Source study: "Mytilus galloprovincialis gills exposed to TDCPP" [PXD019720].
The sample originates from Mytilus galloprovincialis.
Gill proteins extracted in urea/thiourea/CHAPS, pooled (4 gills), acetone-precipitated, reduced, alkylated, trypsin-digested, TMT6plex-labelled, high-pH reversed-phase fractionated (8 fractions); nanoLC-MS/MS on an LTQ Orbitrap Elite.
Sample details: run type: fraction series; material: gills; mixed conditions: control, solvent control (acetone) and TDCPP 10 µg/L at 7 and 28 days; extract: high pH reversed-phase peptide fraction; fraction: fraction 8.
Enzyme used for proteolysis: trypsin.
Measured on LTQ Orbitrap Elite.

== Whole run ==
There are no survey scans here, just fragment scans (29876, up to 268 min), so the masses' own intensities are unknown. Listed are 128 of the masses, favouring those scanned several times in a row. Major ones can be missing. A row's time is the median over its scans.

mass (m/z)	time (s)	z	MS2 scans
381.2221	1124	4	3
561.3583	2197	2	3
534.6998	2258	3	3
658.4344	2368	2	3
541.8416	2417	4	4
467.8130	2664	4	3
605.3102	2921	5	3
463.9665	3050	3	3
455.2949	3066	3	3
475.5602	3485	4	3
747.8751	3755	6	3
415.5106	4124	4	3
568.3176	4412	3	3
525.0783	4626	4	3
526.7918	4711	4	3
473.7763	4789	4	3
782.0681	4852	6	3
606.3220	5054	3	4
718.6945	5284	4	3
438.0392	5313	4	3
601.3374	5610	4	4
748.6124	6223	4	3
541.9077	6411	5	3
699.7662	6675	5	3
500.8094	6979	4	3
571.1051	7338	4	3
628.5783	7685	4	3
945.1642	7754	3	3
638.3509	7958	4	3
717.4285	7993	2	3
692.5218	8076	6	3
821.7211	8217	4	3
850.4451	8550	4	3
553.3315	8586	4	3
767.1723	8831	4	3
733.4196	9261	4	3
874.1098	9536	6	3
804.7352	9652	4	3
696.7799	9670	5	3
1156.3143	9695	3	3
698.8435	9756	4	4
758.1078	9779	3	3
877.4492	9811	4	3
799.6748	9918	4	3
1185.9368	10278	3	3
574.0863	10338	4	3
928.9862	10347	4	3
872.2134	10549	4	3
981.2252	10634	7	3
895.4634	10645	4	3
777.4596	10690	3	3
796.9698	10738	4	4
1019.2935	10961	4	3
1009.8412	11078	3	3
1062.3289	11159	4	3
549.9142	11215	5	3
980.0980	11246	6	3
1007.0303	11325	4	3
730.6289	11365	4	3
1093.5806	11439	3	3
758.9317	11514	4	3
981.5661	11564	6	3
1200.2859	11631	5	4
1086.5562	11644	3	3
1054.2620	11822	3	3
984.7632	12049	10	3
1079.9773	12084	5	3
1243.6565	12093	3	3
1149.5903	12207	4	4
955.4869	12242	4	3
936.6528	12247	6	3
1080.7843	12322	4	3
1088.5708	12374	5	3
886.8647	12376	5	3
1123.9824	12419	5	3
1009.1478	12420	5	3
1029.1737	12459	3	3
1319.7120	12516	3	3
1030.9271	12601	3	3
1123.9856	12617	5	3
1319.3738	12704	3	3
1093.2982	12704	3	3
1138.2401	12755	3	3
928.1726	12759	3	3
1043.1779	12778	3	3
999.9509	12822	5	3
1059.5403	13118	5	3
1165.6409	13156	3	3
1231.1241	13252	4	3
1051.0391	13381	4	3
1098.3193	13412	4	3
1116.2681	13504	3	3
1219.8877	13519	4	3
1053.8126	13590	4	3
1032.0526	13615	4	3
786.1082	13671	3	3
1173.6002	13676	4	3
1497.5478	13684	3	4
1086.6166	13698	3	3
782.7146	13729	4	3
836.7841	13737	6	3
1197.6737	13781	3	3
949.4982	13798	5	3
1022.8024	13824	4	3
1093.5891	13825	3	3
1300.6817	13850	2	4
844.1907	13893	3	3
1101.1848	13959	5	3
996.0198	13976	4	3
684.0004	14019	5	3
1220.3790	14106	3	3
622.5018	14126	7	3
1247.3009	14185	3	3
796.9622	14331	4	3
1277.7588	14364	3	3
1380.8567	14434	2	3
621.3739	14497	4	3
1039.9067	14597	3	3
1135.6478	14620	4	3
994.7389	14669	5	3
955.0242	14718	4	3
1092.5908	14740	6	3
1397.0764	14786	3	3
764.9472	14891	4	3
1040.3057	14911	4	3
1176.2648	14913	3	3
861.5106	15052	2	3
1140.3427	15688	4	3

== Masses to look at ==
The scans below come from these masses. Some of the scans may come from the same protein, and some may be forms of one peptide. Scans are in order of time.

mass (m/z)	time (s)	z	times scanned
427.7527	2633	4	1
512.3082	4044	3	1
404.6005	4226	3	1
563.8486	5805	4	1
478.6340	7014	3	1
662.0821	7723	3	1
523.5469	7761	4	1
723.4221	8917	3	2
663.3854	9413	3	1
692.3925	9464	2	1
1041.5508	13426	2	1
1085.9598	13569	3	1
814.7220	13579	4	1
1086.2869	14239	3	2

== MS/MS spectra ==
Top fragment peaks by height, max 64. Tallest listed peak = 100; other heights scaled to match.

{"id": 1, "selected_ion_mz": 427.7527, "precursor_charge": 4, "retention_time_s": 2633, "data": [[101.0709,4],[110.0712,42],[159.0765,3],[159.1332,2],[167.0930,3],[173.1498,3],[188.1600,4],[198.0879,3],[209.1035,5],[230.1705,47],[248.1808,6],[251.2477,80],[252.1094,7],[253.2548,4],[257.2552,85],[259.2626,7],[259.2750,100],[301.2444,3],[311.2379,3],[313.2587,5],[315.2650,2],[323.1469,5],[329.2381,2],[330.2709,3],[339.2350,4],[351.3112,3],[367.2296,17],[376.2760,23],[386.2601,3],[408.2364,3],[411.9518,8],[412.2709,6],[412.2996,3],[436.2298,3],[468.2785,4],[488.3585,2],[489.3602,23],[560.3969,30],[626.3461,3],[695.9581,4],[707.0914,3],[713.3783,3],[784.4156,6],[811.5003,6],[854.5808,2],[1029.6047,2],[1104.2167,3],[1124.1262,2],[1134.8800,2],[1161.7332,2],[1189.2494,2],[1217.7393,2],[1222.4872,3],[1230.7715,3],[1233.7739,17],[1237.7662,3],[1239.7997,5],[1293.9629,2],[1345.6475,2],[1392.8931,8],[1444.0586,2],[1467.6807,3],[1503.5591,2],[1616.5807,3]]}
What it could be:
- (tmt)-HTTGSALGGHAIK(tmt), 99%
Source protein: Cathepsin B-like cysteine proteinase (MGAL_10B076451, A0A8B6DHE3)
Peak identities: 110.0712 = imm(H), 230.1705 = whole tag, 252.1094 = int. GGH, 323.1469 = int. GGHA, 339.2350 = a1, 367.2296 = b1, 376.2760 = y1, 468.2785 = b2, 489.3602 = y2, 560.3969 = y3, 626.3461 = b4, 713.3783 = b5, 784.4156 = b6, 811.5003 = y6

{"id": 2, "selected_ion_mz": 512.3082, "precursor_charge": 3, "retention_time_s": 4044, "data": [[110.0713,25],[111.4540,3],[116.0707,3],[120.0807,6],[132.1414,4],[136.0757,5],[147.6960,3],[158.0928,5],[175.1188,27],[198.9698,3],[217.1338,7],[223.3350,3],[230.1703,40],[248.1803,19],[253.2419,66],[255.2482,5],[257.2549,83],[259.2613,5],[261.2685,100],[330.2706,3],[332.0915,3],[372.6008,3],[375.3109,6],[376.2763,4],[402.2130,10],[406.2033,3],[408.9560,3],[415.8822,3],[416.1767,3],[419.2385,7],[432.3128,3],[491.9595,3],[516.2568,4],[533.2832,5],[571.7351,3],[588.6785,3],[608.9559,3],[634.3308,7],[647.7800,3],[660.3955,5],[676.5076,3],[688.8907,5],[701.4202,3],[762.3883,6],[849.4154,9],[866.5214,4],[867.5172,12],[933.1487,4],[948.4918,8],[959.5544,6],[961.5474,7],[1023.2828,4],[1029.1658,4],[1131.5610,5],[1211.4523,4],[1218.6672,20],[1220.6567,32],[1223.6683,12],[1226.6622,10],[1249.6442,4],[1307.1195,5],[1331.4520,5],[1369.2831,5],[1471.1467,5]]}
What it could be:
- (tmt)-K(tmt)VSQTNPFR, 90%
Source protein: Leucine zipper transcription factor-like protein 1 (MGAL_10B078269, A0A8B6EUH6)
Peak identities: 120.0807 = imm(F), 158.0928 = y1-NH3, 175.1188 = y1, 230.1703 = whole tag, 402.2130 = y3-NH3, 419.2385 = y3, 516.2568 = y4-NH3, 533.2832 = y4, 634.3308 = y5, 762.3883 = y6, 849.4154 = y7, 948.4918 = y8

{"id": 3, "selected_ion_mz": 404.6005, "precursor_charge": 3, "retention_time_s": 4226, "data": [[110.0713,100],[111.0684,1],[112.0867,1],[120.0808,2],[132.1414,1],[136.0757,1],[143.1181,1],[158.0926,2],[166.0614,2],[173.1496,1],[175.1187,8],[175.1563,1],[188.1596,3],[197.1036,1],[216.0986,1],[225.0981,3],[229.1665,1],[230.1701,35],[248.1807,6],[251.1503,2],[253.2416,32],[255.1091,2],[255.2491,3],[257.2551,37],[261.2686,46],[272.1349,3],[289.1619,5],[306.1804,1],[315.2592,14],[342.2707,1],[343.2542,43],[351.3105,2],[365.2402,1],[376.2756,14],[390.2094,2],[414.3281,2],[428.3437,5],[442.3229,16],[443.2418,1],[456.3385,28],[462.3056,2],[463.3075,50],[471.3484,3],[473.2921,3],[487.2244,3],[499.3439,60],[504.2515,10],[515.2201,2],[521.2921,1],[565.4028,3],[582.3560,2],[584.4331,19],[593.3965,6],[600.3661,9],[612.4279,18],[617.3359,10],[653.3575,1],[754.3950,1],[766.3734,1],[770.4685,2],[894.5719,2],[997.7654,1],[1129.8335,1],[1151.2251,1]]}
What it could be:
- (tmt)-LVGIHSK(tmt), 90%
Source protein: Staphylococcal nuclease domain-containing protein 1 (MGAL_10B092222A, A0A8B6CGD1)
Peak identities: 110.0713 = imm(H), 197.1036 = int. HS-CO, 225.0981 = int. HS, 230.1701 = whole tag, 251.1503 = int. IH, 315.2592 = a1, 343.2542 = b1, 376.2756 = y1, 414.3281 = a2, 442.3229 = b2, 463.3075 = y2, 471.3484 = a3, 499.3439 = b3, 582.3560 = y3-H2O, 584.4331 = a4, 600.3661 = y3, 612.4279 = b4, 770.4685 = y5
Further peaks fit a co-eluting peptide: (tmt)-LLHLNTNR (3+, m/z 403.91): 175.1187 = y1, 289.1619 = y2, 390.2094 = y3, 456.3385 = b2, 504.2515 = y4, 593.3965 = b3, 617.3359 = y5, 754.3950 = y6

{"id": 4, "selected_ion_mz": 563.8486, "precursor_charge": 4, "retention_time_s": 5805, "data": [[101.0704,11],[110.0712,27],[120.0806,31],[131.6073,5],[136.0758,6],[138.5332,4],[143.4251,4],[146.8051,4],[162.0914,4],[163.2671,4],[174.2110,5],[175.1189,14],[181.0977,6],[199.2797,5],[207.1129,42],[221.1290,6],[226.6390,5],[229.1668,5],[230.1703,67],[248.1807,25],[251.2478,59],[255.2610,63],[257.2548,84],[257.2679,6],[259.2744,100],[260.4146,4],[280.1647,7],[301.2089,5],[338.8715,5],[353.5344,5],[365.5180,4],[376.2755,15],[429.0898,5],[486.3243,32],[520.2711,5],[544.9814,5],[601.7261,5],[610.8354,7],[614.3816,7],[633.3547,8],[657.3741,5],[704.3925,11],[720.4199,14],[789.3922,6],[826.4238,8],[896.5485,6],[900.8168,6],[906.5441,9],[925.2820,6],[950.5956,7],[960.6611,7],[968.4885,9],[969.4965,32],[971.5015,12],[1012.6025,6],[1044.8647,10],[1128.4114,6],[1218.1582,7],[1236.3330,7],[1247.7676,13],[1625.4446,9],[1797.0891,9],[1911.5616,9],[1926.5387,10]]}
What it could be: unknown

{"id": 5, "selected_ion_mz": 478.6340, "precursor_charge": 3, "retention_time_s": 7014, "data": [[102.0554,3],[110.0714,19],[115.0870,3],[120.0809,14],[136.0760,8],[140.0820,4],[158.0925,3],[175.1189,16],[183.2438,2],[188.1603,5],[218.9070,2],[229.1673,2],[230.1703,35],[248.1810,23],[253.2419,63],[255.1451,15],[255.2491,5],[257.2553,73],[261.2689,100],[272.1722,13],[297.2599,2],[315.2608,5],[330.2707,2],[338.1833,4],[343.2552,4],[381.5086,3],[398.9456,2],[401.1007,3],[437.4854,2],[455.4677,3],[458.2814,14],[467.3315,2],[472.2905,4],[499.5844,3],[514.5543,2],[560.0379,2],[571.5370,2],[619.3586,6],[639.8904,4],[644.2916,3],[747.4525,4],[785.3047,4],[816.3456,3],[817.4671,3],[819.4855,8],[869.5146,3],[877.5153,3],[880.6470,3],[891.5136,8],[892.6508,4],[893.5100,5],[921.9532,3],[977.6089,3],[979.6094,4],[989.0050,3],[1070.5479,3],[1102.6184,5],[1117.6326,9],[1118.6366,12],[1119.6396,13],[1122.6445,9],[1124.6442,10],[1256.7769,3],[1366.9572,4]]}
What it could be:
- (tmt)-LDK(tmt)FSIPR, 99%
Source protein: long-chain-fatty-acid--CoA ligase (MGAL_10B058556, A0A8B6EWM2)
Peak identities: 120.0809 = imm(F), 158.0925 = y1-NH3, 175.1189 = y1, 230.1703 = whole tag, 255.1451 = y2-NH3, 272.1722 = y2, 315.2608 = a1, 343.2552 = b1, 458.2814 = b2, 472.2905 = y4, 619.3586 = y5

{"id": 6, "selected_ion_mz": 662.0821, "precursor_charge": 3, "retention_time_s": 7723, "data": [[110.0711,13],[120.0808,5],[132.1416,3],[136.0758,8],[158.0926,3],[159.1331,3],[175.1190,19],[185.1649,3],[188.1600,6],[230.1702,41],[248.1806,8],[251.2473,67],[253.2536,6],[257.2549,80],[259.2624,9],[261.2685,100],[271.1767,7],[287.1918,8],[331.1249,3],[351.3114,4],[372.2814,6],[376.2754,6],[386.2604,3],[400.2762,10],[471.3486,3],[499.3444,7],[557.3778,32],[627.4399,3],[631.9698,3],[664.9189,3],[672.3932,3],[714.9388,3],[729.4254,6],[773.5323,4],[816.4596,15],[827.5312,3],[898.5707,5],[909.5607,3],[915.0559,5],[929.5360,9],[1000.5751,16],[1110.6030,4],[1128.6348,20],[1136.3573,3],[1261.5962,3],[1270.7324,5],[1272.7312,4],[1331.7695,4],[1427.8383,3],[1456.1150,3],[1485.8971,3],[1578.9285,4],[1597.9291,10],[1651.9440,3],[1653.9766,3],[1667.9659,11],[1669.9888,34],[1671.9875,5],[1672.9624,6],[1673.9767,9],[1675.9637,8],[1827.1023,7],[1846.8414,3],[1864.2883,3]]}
What it could be:
- (tmt)-GIVK(tmt)QALSGDAVVIR, 99%
Source protein: Staphylococcal nuclease domain-containing protein 1 (MGAL_10B092222A, A0A8B6CGD1)
Peak identities: 158.0926 = y1-NH3, 175.1190 = y1, 230.1702 = whole tag, 271.1767 = y2-NH3, 287.1918 = b1, 331.1249 = int. SGDA, 372.2814 = a2, 400.2762 = b2, 471.3486 = a3, 499.3444 = b3, 557.3778 = y5, 729.4254 = y7, 816.4596 = y8, 929.5360 = y9, 1000.5751 = y10, 1128.6348 = y11, 1485.8971 = y12

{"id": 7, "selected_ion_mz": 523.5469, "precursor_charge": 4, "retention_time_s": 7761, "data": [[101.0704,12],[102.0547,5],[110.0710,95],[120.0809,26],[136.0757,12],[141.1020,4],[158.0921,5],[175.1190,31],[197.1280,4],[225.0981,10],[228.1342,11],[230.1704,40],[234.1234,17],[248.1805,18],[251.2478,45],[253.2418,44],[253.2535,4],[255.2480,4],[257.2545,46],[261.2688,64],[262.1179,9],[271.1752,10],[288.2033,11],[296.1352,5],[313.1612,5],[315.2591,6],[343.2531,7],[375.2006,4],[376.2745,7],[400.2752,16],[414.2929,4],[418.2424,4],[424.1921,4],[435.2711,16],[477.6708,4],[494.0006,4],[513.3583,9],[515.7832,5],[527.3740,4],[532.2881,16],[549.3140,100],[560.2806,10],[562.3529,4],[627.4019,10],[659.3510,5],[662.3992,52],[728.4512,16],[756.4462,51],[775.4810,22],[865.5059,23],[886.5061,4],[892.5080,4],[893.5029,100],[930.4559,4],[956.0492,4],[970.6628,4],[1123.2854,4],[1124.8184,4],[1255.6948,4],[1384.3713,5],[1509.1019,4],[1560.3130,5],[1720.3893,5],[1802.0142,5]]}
What it could be:
- (tmt)-LGINEHHSAQILNFLR, 99%
Source protein: Leucine zipper transcription factor-like protein 1 (MGAL_10B078269, A0A8B6EUH6)
Peak identities: 101.0704 = imm(Q), 102.0547 = imm(E), 110.0710 = imm(H), 120.0809 = imm(F), 158.0921 = y1-NH3, 175.1190 = y1, 225.0981 = int. HS, 228.1342 = int. IN, 230.1704 = whole tag, 234.1234 = int. NF-CO, 262.1179 = int. NF, 271.1752 = y2-NH3, 288.2033 = y2, 296.1352 = int. HSA, 315.2591 = a1, 343.2531 = b1, 375.2006 = int. LNF, 400.2752 = b2, 418.2424 = y3-NH3, 424.1921 = int. HSAQ, 435.2711 = y3, 513.3583 = b3, 515.7832 = b7^2, 532.2881 = y4-NH3, 549.3140 = y4, 627.4019 = b4, 662.3992 = y5, 728.4512 = a5, 756.4462 = b5, 775.4810 = y6, 865.5059 = a6, 886.5061 = y7-NH3, 893.5029 = b6

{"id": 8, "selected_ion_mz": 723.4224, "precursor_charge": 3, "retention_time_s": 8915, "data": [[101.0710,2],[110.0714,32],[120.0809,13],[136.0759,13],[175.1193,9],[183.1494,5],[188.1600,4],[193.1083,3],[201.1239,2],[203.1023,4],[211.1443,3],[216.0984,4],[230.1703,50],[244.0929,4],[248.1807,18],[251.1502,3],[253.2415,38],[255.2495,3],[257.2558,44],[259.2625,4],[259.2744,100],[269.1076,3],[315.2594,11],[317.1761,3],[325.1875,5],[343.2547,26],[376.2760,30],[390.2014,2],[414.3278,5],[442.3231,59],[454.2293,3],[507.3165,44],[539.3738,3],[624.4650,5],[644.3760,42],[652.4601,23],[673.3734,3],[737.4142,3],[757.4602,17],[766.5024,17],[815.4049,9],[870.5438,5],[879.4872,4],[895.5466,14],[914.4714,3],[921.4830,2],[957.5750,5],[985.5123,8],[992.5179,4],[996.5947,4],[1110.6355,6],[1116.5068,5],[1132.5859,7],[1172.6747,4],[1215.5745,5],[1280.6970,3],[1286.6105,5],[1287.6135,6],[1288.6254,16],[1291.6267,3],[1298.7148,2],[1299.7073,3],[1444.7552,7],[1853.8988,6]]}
What it could be:
- (tmt)-LVPLNETGGTSLLHMK(tmt), 99%
Source protein: Leucine zipper transcription factor-like protein 1 (MGAL_10B078269, A0A8B6EUH6)
Peak identities: 110.0714 = imm(H), 183.1494 = int. PL-CO, 201.1239 = int. SL, 211.1443 = int. PL, 216.0984 = int. TGG, 230.1703 = whole tag, 244.0929 = int. NE, 251.1502 = int. LH, 269.1076 = int. HM, 315.2594 = a1, 325.1875 = int. PLN, 343.2547 = b1, 376.2760 = y1, 414.3278 = a2, 442.3231 = b2, 454.2293 = int. PLNE, 507.3165 = y2, 539.3738 = b3, 624.4650 = a4, 644.3760 = y3, 652.4601 = b4, 757.4602 = y4, 766.5024 = b5, 870.5438 = y5, 895.5466 = b6, 957.5750 = y6, 996.5947 = b7, 1110.6355 = b9, 1172.6747 = y9, 1280.6970 = b11-H2O, 1298.7148 = b11, 1299.7073 = b11+i

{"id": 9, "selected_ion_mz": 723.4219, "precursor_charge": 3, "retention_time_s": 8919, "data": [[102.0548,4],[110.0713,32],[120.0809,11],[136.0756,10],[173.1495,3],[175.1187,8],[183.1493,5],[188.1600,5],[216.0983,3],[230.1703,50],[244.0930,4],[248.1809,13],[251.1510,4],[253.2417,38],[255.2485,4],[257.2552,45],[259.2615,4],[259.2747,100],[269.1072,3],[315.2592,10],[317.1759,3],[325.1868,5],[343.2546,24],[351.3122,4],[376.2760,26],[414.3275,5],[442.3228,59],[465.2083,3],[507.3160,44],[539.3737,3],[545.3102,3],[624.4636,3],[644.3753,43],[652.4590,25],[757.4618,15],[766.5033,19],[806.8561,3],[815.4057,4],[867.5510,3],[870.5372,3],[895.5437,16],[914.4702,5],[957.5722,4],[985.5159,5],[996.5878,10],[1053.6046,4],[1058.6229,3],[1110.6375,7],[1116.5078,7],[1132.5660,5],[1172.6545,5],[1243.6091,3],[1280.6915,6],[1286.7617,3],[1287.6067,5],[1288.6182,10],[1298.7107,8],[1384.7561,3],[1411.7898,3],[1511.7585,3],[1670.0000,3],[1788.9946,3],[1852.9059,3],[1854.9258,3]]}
Same precursor as scan 8 and at about the same time. Recurring here: scan 8's b11, y1, y2, y3, y4, y5, y6 and y9.
What it could be:
- (tmt)-LVPLNETGGTSLLHMK(tmt), 99%
Source protein: Leucine zipper transcription factor-like protein 1 (MGAL_10B078269, A0A8B6EUH6)
Peak identities: 102.0548 = imm(E), 110.0713 = imm(H), 216.0983 = int. TGG, 230.1703 = whole tag, 244.0930 = int. NE, 251.1510 = int. LH, 269.1072 = int. HM, 315.2592 = a1, 325.1868 = int. PLN, 343.2546 = b1, 376.2760 = y1, 414.3275 = a2, 442.3228 = b2, 507.3160 = y2, 539.3737 = b3, 624.4636 = a4, 644.3753 = y3, 652.4590 = b4, 757.4618 = y4, 766.5033 = b5, 867.5510 = a6, 870.5372 = y5, 895.5437 = b6, 957.5722 = y6, 996.5878 = b7, 1053.6046 = b8, 1058.6229 = y7, 1110.6375 = b9, 1172.6545 = y9, 1280.6915 = b11-H2O, 1298.7107 = b11, 1384.7561 = y11-H2O, 1411.7898 = b12

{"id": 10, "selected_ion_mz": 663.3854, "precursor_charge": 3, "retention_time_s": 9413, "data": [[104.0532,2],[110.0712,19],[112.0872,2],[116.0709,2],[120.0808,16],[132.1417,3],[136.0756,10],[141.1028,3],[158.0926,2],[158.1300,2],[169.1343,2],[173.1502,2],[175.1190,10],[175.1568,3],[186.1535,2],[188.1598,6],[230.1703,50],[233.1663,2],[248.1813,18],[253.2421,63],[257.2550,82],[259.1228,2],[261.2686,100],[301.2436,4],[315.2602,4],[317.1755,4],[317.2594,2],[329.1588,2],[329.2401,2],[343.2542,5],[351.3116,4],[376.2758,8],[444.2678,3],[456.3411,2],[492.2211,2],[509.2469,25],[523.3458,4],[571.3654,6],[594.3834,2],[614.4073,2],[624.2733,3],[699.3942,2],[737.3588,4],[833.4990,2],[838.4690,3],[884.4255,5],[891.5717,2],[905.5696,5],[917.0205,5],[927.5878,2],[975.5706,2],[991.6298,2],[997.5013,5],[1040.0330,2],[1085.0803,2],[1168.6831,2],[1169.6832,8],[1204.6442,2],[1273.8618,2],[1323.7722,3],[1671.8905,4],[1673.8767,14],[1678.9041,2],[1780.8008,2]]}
What it could be:
- (tmt)-GK(tmt)FTVLFIDYGNR, 99%
Source protein: Staphylococcal nuclease domain-containing protein 1 (MGAL_10B092222A, A0A8B6CGD1)
Peak identities: 112.0872 = imm(R-NH3), 120.0808 = imm(F), 136.0756 = imm(Y), 158.0926 = y1-NH3, 175.1190 = y1, 230.1703 = whole tag, 329.1588 = y3-NH3, 492.2211 = y4-NH3, 509.2469 = y4, 624.2733 = y5, 737.3588 = y6, 884.4255 = y7, 991.6298 = b5, 997.5013 = y8

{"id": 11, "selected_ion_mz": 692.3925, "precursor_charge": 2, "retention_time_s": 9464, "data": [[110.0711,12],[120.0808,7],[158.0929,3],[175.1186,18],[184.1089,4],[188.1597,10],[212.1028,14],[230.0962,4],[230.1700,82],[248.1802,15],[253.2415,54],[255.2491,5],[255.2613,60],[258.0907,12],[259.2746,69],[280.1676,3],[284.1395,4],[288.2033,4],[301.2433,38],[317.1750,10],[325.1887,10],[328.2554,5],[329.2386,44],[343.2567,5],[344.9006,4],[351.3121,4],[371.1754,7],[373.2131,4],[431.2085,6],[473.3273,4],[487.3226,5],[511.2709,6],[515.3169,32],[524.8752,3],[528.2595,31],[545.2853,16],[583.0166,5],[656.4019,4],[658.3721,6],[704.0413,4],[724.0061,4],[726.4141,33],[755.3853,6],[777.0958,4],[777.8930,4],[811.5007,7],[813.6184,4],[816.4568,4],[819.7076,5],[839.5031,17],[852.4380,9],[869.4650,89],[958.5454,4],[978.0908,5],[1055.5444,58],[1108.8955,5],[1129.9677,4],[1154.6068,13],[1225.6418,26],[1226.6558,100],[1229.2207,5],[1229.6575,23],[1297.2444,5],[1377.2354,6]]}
What it could be:
- (tmt)-VWPNLPC(cam)LR, 99%
Source protein: long-chain-fatty-acid--CoA ligase (MGAL_10B048638, A0A8B6BSQ7)
Peak identities: 158.0929 = y1-NH3, 175.1186 = y1, 230.1700 = whole tag, 288.2033 = y2, 301.2433 = a1, 325.1887 = int. PNL, 329.2386 = b1, 371.1754 = int. LPC(cam), 431.2085 = y3-NH3, 487.3226 = a2, 515.3169 = b2, 528.2595 = y4-NH3, 545.2853 = y4, 658.3721 = y5, 726.4141 = b4, 755.3853 = y6-NH3, 811.5007 = a5, 839.5031 = b5, 852.4380 = y7-NH3, 869.4650 = y7, 1055.5444 = y8

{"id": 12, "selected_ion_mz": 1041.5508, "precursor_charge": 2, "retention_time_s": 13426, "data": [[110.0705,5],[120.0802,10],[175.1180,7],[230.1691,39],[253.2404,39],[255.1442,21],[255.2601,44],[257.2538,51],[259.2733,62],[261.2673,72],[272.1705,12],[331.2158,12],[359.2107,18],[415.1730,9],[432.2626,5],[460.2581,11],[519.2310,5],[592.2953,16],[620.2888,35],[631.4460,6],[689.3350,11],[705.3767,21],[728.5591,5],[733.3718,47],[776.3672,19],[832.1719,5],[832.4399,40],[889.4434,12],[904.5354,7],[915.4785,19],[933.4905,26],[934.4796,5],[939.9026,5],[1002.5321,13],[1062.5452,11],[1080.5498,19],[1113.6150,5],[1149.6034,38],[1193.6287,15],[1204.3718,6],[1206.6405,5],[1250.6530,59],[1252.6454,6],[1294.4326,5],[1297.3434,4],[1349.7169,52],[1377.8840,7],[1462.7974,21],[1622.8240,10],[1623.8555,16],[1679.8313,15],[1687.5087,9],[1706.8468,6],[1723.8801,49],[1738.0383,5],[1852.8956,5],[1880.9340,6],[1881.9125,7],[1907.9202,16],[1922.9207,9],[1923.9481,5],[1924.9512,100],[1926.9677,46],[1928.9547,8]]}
What it could be:
- (tmt)-ETC(cam)LVTFLLSGISC(cam)PR, 99%
Source protein: Staphylococcal nuclease domain-containing protein 1 (MGAL_10B092222A, A0A8B6CGD1)
Peak identities: 120.0802 = imm(F), 175.1180 = y1, 230.1691 = whole tag, 255.1442 = y2-NH3, 272.1705 = y2, 331.2158 = a1, 359.2107 = b1, 415.1730 = y3-NH3, 432.2626 = a2, 460.2581 = b2, 519.2310 = y4, 592.2953 = a3, 620.2888 = b3, 689.3350 = y6, 705.3767 = a4, 733.3718 = b4, 776.3672 = y7, 832.4399 = b5, 889.4434 = y8, 915.4785 = b6-H2O, 933.4905 = b6, 1002.5321 = y9, 1062.5452 = b7-H2O, 1080.5498 = b7, 1149.6034 = y10, 1193.6287 = b8, 1250.6530 = y11, 1349.7169 = y12, 1462.7974 = y13, 1622.8240 = y14, 1706.8468 = y15-NH3, 1723.8801 = y15

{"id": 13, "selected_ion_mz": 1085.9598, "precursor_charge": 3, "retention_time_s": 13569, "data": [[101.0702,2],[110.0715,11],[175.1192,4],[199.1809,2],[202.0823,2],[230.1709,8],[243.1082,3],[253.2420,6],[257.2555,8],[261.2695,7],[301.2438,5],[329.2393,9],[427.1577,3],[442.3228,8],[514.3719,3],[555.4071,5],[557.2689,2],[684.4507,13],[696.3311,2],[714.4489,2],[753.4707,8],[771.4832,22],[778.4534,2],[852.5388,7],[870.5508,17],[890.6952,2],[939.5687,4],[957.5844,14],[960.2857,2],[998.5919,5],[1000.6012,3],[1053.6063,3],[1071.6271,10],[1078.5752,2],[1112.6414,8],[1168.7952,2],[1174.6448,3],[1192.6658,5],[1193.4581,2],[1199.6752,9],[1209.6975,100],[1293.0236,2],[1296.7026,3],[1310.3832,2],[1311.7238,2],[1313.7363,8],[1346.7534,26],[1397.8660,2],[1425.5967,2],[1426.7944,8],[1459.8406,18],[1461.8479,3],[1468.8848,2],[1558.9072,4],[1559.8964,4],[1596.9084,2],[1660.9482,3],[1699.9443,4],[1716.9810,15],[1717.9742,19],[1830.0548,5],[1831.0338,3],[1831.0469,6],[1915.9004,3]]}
What it could be:
- (tmt)-VILESVSNQNLIGTVLHPNGNIAELLLR, 99%
Source protein: Staphylococcal nuclease domain-containing protein 1 (MGAL_10B092222A, A0A8B6CGD1)
Peak identities: 101.0702 = imm(Q), 110.0715 = imm(H), 175.1192 = y1, 202.0823 = int. SN, 230.1709 = whole tag, 243.1082 = int. NQ, 301.2438 = a1, 329.2393 = b1, 442.3228 = b2, 514.3719 = y4, 555.4071 = b3, 684.4507 = b4, 714.4489 = y6, 753.4707 = b5-H2O, 771.4832 = b5, 852.5388 = b6-H2O, 870.5508 = b6, 939.5687 = b7-H2O, 957.5844 = b7, 998.5919 = y9, 1053.6063 = b8-H2O, 1071.6271 = b8, 1112.6414 = y10, 1192.6658 = y11-NH3, 1199.6752 = b9, 1209.6975 = y11, 1296.7026 = b10-NH3, 1313.7363 = b10, 1346.7534 = y12, 1459.8406 = y13, 1558.9072 = y14, 1596.9084 = b13, 1699.9443 = y16-NH3, 1716.9810 = y16, 1717.9742 = y16+i, 1830.0548 = y17, 1831.0469 = y17+i

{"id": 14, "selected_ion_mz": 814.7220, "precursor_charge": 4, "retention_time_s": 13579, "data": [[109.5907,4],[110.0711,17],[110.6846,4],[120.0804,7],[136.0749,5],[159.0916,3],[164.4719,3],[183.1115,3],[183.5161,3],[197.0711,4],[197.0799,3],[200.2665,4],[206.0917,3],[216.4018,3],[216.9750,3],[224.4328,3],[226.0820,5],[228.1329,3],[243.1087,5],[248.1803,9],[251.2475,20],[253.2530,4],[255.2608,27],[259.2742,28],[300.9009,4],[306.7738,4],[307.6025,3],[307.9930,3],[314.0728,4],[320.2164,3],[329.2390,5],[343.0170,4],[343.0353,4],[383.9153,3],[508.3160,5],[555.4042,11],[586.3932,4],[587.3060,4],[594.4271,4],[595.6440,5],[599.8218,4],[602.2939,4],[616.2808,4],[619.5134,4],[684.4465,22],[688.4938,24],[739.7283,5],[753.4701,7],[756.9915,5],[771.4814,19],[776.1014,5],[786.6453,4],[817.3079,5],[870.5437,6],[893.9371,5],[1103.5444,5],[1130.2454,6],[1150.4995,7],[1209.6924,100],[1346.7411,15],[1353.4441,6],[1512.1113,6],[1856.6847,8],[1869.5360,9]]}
Same neutral mass as scan 13, in a different charge state and at about the same time. Recurring here: that scan's b1, b3, b4, b5, b6, y11 and y12.
What it could be:
- (tmt)-VILESVSNQNLIGTVLHPNGNIAELLLR, 90%
Source protein: Staphylococcal nuclease domain-containing protein 1 (MGAL_10B092222A, A0A8B6CGD1)
Peak identities: 110.0711 = imm(H), 329.2390 = b1, 555.4042 = b3, 684.4465 = b4, 753.4701 = b5-H2O, 771.4814 = b5, 870.5437 = b6, 1209.6924 = y11, 1346.7411 = y12

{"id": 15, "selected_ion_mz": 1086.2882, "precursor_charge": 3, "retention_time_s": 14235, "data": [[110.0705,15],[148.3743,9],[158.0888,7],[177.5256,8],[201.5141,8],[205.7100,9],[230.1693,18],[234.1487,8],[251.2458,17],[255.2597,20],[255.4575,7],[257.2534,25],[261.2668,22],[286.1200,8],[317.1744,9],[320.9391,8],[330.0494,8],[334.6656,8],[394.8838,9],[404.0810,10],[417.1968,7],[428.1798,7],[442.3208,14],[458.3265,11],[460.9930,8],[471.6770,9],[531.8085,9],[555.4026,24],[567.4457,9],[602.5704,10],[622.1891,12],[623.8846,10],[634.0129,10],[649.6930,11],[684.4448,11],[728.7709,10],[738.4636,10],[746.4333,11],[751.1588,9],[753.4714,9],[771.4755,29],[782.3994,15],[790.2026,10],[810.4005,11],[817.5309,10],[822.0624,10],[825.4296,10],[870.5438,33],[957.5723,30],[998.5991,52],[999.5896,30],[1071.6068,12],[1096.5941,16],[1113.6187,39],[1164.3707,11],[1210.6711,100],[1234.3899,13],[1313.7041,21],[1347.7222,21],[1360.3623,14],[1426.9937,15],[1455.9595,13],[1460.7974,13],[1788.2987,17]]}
Against scan 14, this peptide measures about 0.98 Da heavier. The peaks in common include scan 14's b3, b4, b5 and b6. Shifted by that mass: that scan's y11 to 1210.6711, y12 to 1347.7222.
What it could be:
- (tmt)-VILESVSNQNLIGTVLHPN(deam)GNIAELLLR, 80%
- another sequence or form, 20%
Source protein: Staphylococcal nuclease domain-containing protein 1 (MGAL_10B092222A, A0A8B6CGD1), if the peptide is right
Peak identities: 110.0705 = imm(H), 158.0888 = y1-NH3, 230.1693 = whole tag, 442.3208 = b2, 555.4026 = b3, 684.4448 = b4, 753.4714 = b5-H2O, 771.4755 = b5, 870.5438 = b6, 957.5723 = b7, 998.5991 = y9, 1071.6068 = b8, 1096.5941 = y10-NH3, 1113.6187 = y10, 1210.6711 = y11, 1313.7041 = b10, 1347.7222 = y12, 1460.7974 = y13

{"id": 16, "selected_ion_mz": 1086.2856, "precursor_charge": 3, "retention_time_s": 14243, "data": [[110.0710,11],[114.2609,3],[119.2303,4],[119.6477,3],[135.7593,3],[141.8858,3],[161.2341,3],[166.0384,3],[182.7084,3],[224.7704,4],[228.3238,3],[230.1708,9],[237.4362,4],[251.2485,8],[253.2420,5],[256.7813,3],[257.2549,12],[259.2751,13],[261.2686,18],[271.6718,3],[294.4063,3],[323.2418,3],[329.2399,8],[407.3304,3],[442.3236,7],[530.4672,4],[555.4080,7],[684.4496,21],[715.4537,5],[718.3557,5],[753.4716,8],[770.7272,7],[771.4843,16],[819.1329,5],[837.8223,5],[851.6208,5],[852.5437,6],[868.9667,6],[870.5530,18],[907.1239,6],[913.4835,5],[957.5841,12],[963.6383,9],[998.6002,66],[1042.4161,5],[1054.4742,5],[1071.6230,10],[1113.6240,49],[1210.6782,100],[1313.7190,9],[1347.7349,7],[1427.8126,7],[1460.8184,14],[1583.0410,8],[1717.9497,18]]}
Against scan 14, the neutral mass is about 0.98 Da heavier. Recurring here: scan 14's b1, b3, b4, b5 and b6. Shifted by that mass: scan 14's y11 to 1210.6782, y12 to 1347.7349.
What it could be:
- (tmt)-VILESVSNQNLIGTVLHPN(deam)GNIAELLLR, 98%
Source protein: Staphylococcal nuclease domain-containing protein 1 (MGAL_10B092222A, A0A8B6CGD1)
Peak identities: 110.0710 = imm(H), 230.1708 = whole tag, 329.2399 = b1, 442.3236 = b2, 555.4080 = b3, 684.4496 = b4, 753.4716 = b5-H2O, 771.4843 = b5, 852.5437 = b6-H2O, 870.5530 = b6, 957.5841 = b7, 998.6002 = y9, 1071.6230 = b8, 1113.6240 = y10, 1210.6782 = y11, 1313.7190 = b10, 1347.7349 = y12, 1460.8184 = y13, 1717.9497 = y16

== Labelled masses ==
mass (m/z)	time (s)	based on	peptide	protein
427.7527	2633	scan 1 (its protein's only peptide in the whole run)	(tmt)-HTTGSALGGHAIK(tmt)	Cathepsin B-like cysteine proteinase (A0A8B6DHE3) (rests on one peptide)
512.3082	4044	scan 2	(tmt)-K(tmt)VSQTNPFR	Leucine zipper transcription factor-like protein 1 (A0A8B6EUH6)
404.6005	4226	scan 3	(tmt)-LVGIHSK(tmt)	Staphylococcal nuclease domain-containing protein 1 (A0A8B6CGD1)
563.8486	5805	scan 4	no label	-
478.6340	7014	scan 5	(tmt)-LDK(tmt)FSIPR	long-chain-fatty-acid--CoA ligase (A0A8B6EWM2)
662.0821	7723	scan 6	(tmt)-GIVK(tmt)QALSGDAVVIR	Staphylococcal nuclease domain-containing protein 1 (A0A8B6CGD1)
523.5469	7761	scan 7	(tmt)-LGINEHHSAQILNFLR	Leucine zipper transcription factor-like protein 1 (A0A8B6EUH6)
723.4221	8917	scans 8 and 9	(tmt)-LVPLNETGGTSLLHMK(tmt)	Leucine zipper transcription factor-like protein 1 (A0A8B6EUH6)
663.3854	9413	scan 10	(tmt)-GK(tmt)FTVLFIDYGNR	Staphylococcal nuclease domain-containing protein 1 (A0A8B6CGD1)
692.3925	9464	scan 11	(tmt)-VWPNLPC(cam)LR	long-chain-fatty-acid--CoA ligase (A0A8B6BSQ7)
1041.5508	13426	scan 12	(tmt)-ETC(cam)LVTFLLSGISC(cam)PR	Staphylococcal nuclease domain-containing protein 1 (A0A8B6CGD1)
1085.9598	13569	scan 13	(tmt)-VILESVSNQNLIGTVLHPNGNIAELLLR	Staphylococcal nuclease domain-containing protein 1 (A0A8B6CGD1)
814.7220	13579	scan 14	(tmt)-VILESVSNQNLIGTVLHPNGNIAELLLR	Staphylococcal nuclease domain-containing protein 1 (A0A8B6CGD1)
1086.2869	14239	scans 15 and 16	(tmt)-VILESVSNQNLIGTVLHPN(deam)GNIAELLLR	Staphylococcal nuclease domain-containing protein 1 (A0A8B6CGD1)

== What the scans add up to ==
- Scans 2, 7, 8 and 9: 3 peptides of Leucine zipper transcription factor-like protein 1 (MGAL_10B078269, A0A8B6EUH6). These scans cover residues 5-20, 141-156 and 260-268 of its 298 residues.
- Scans 3, 6, 10, 12, 13, 14 and 16: 5 peptides of Staphylococcal nuclease domain-containing protein 1 (MGAL_10B092222A, A0A8B6CGD1). These scans cover residues 73-87, 315-342, 537-543, 594-609 and 805-817 of its 955 residues. Scan 15 may belong here too.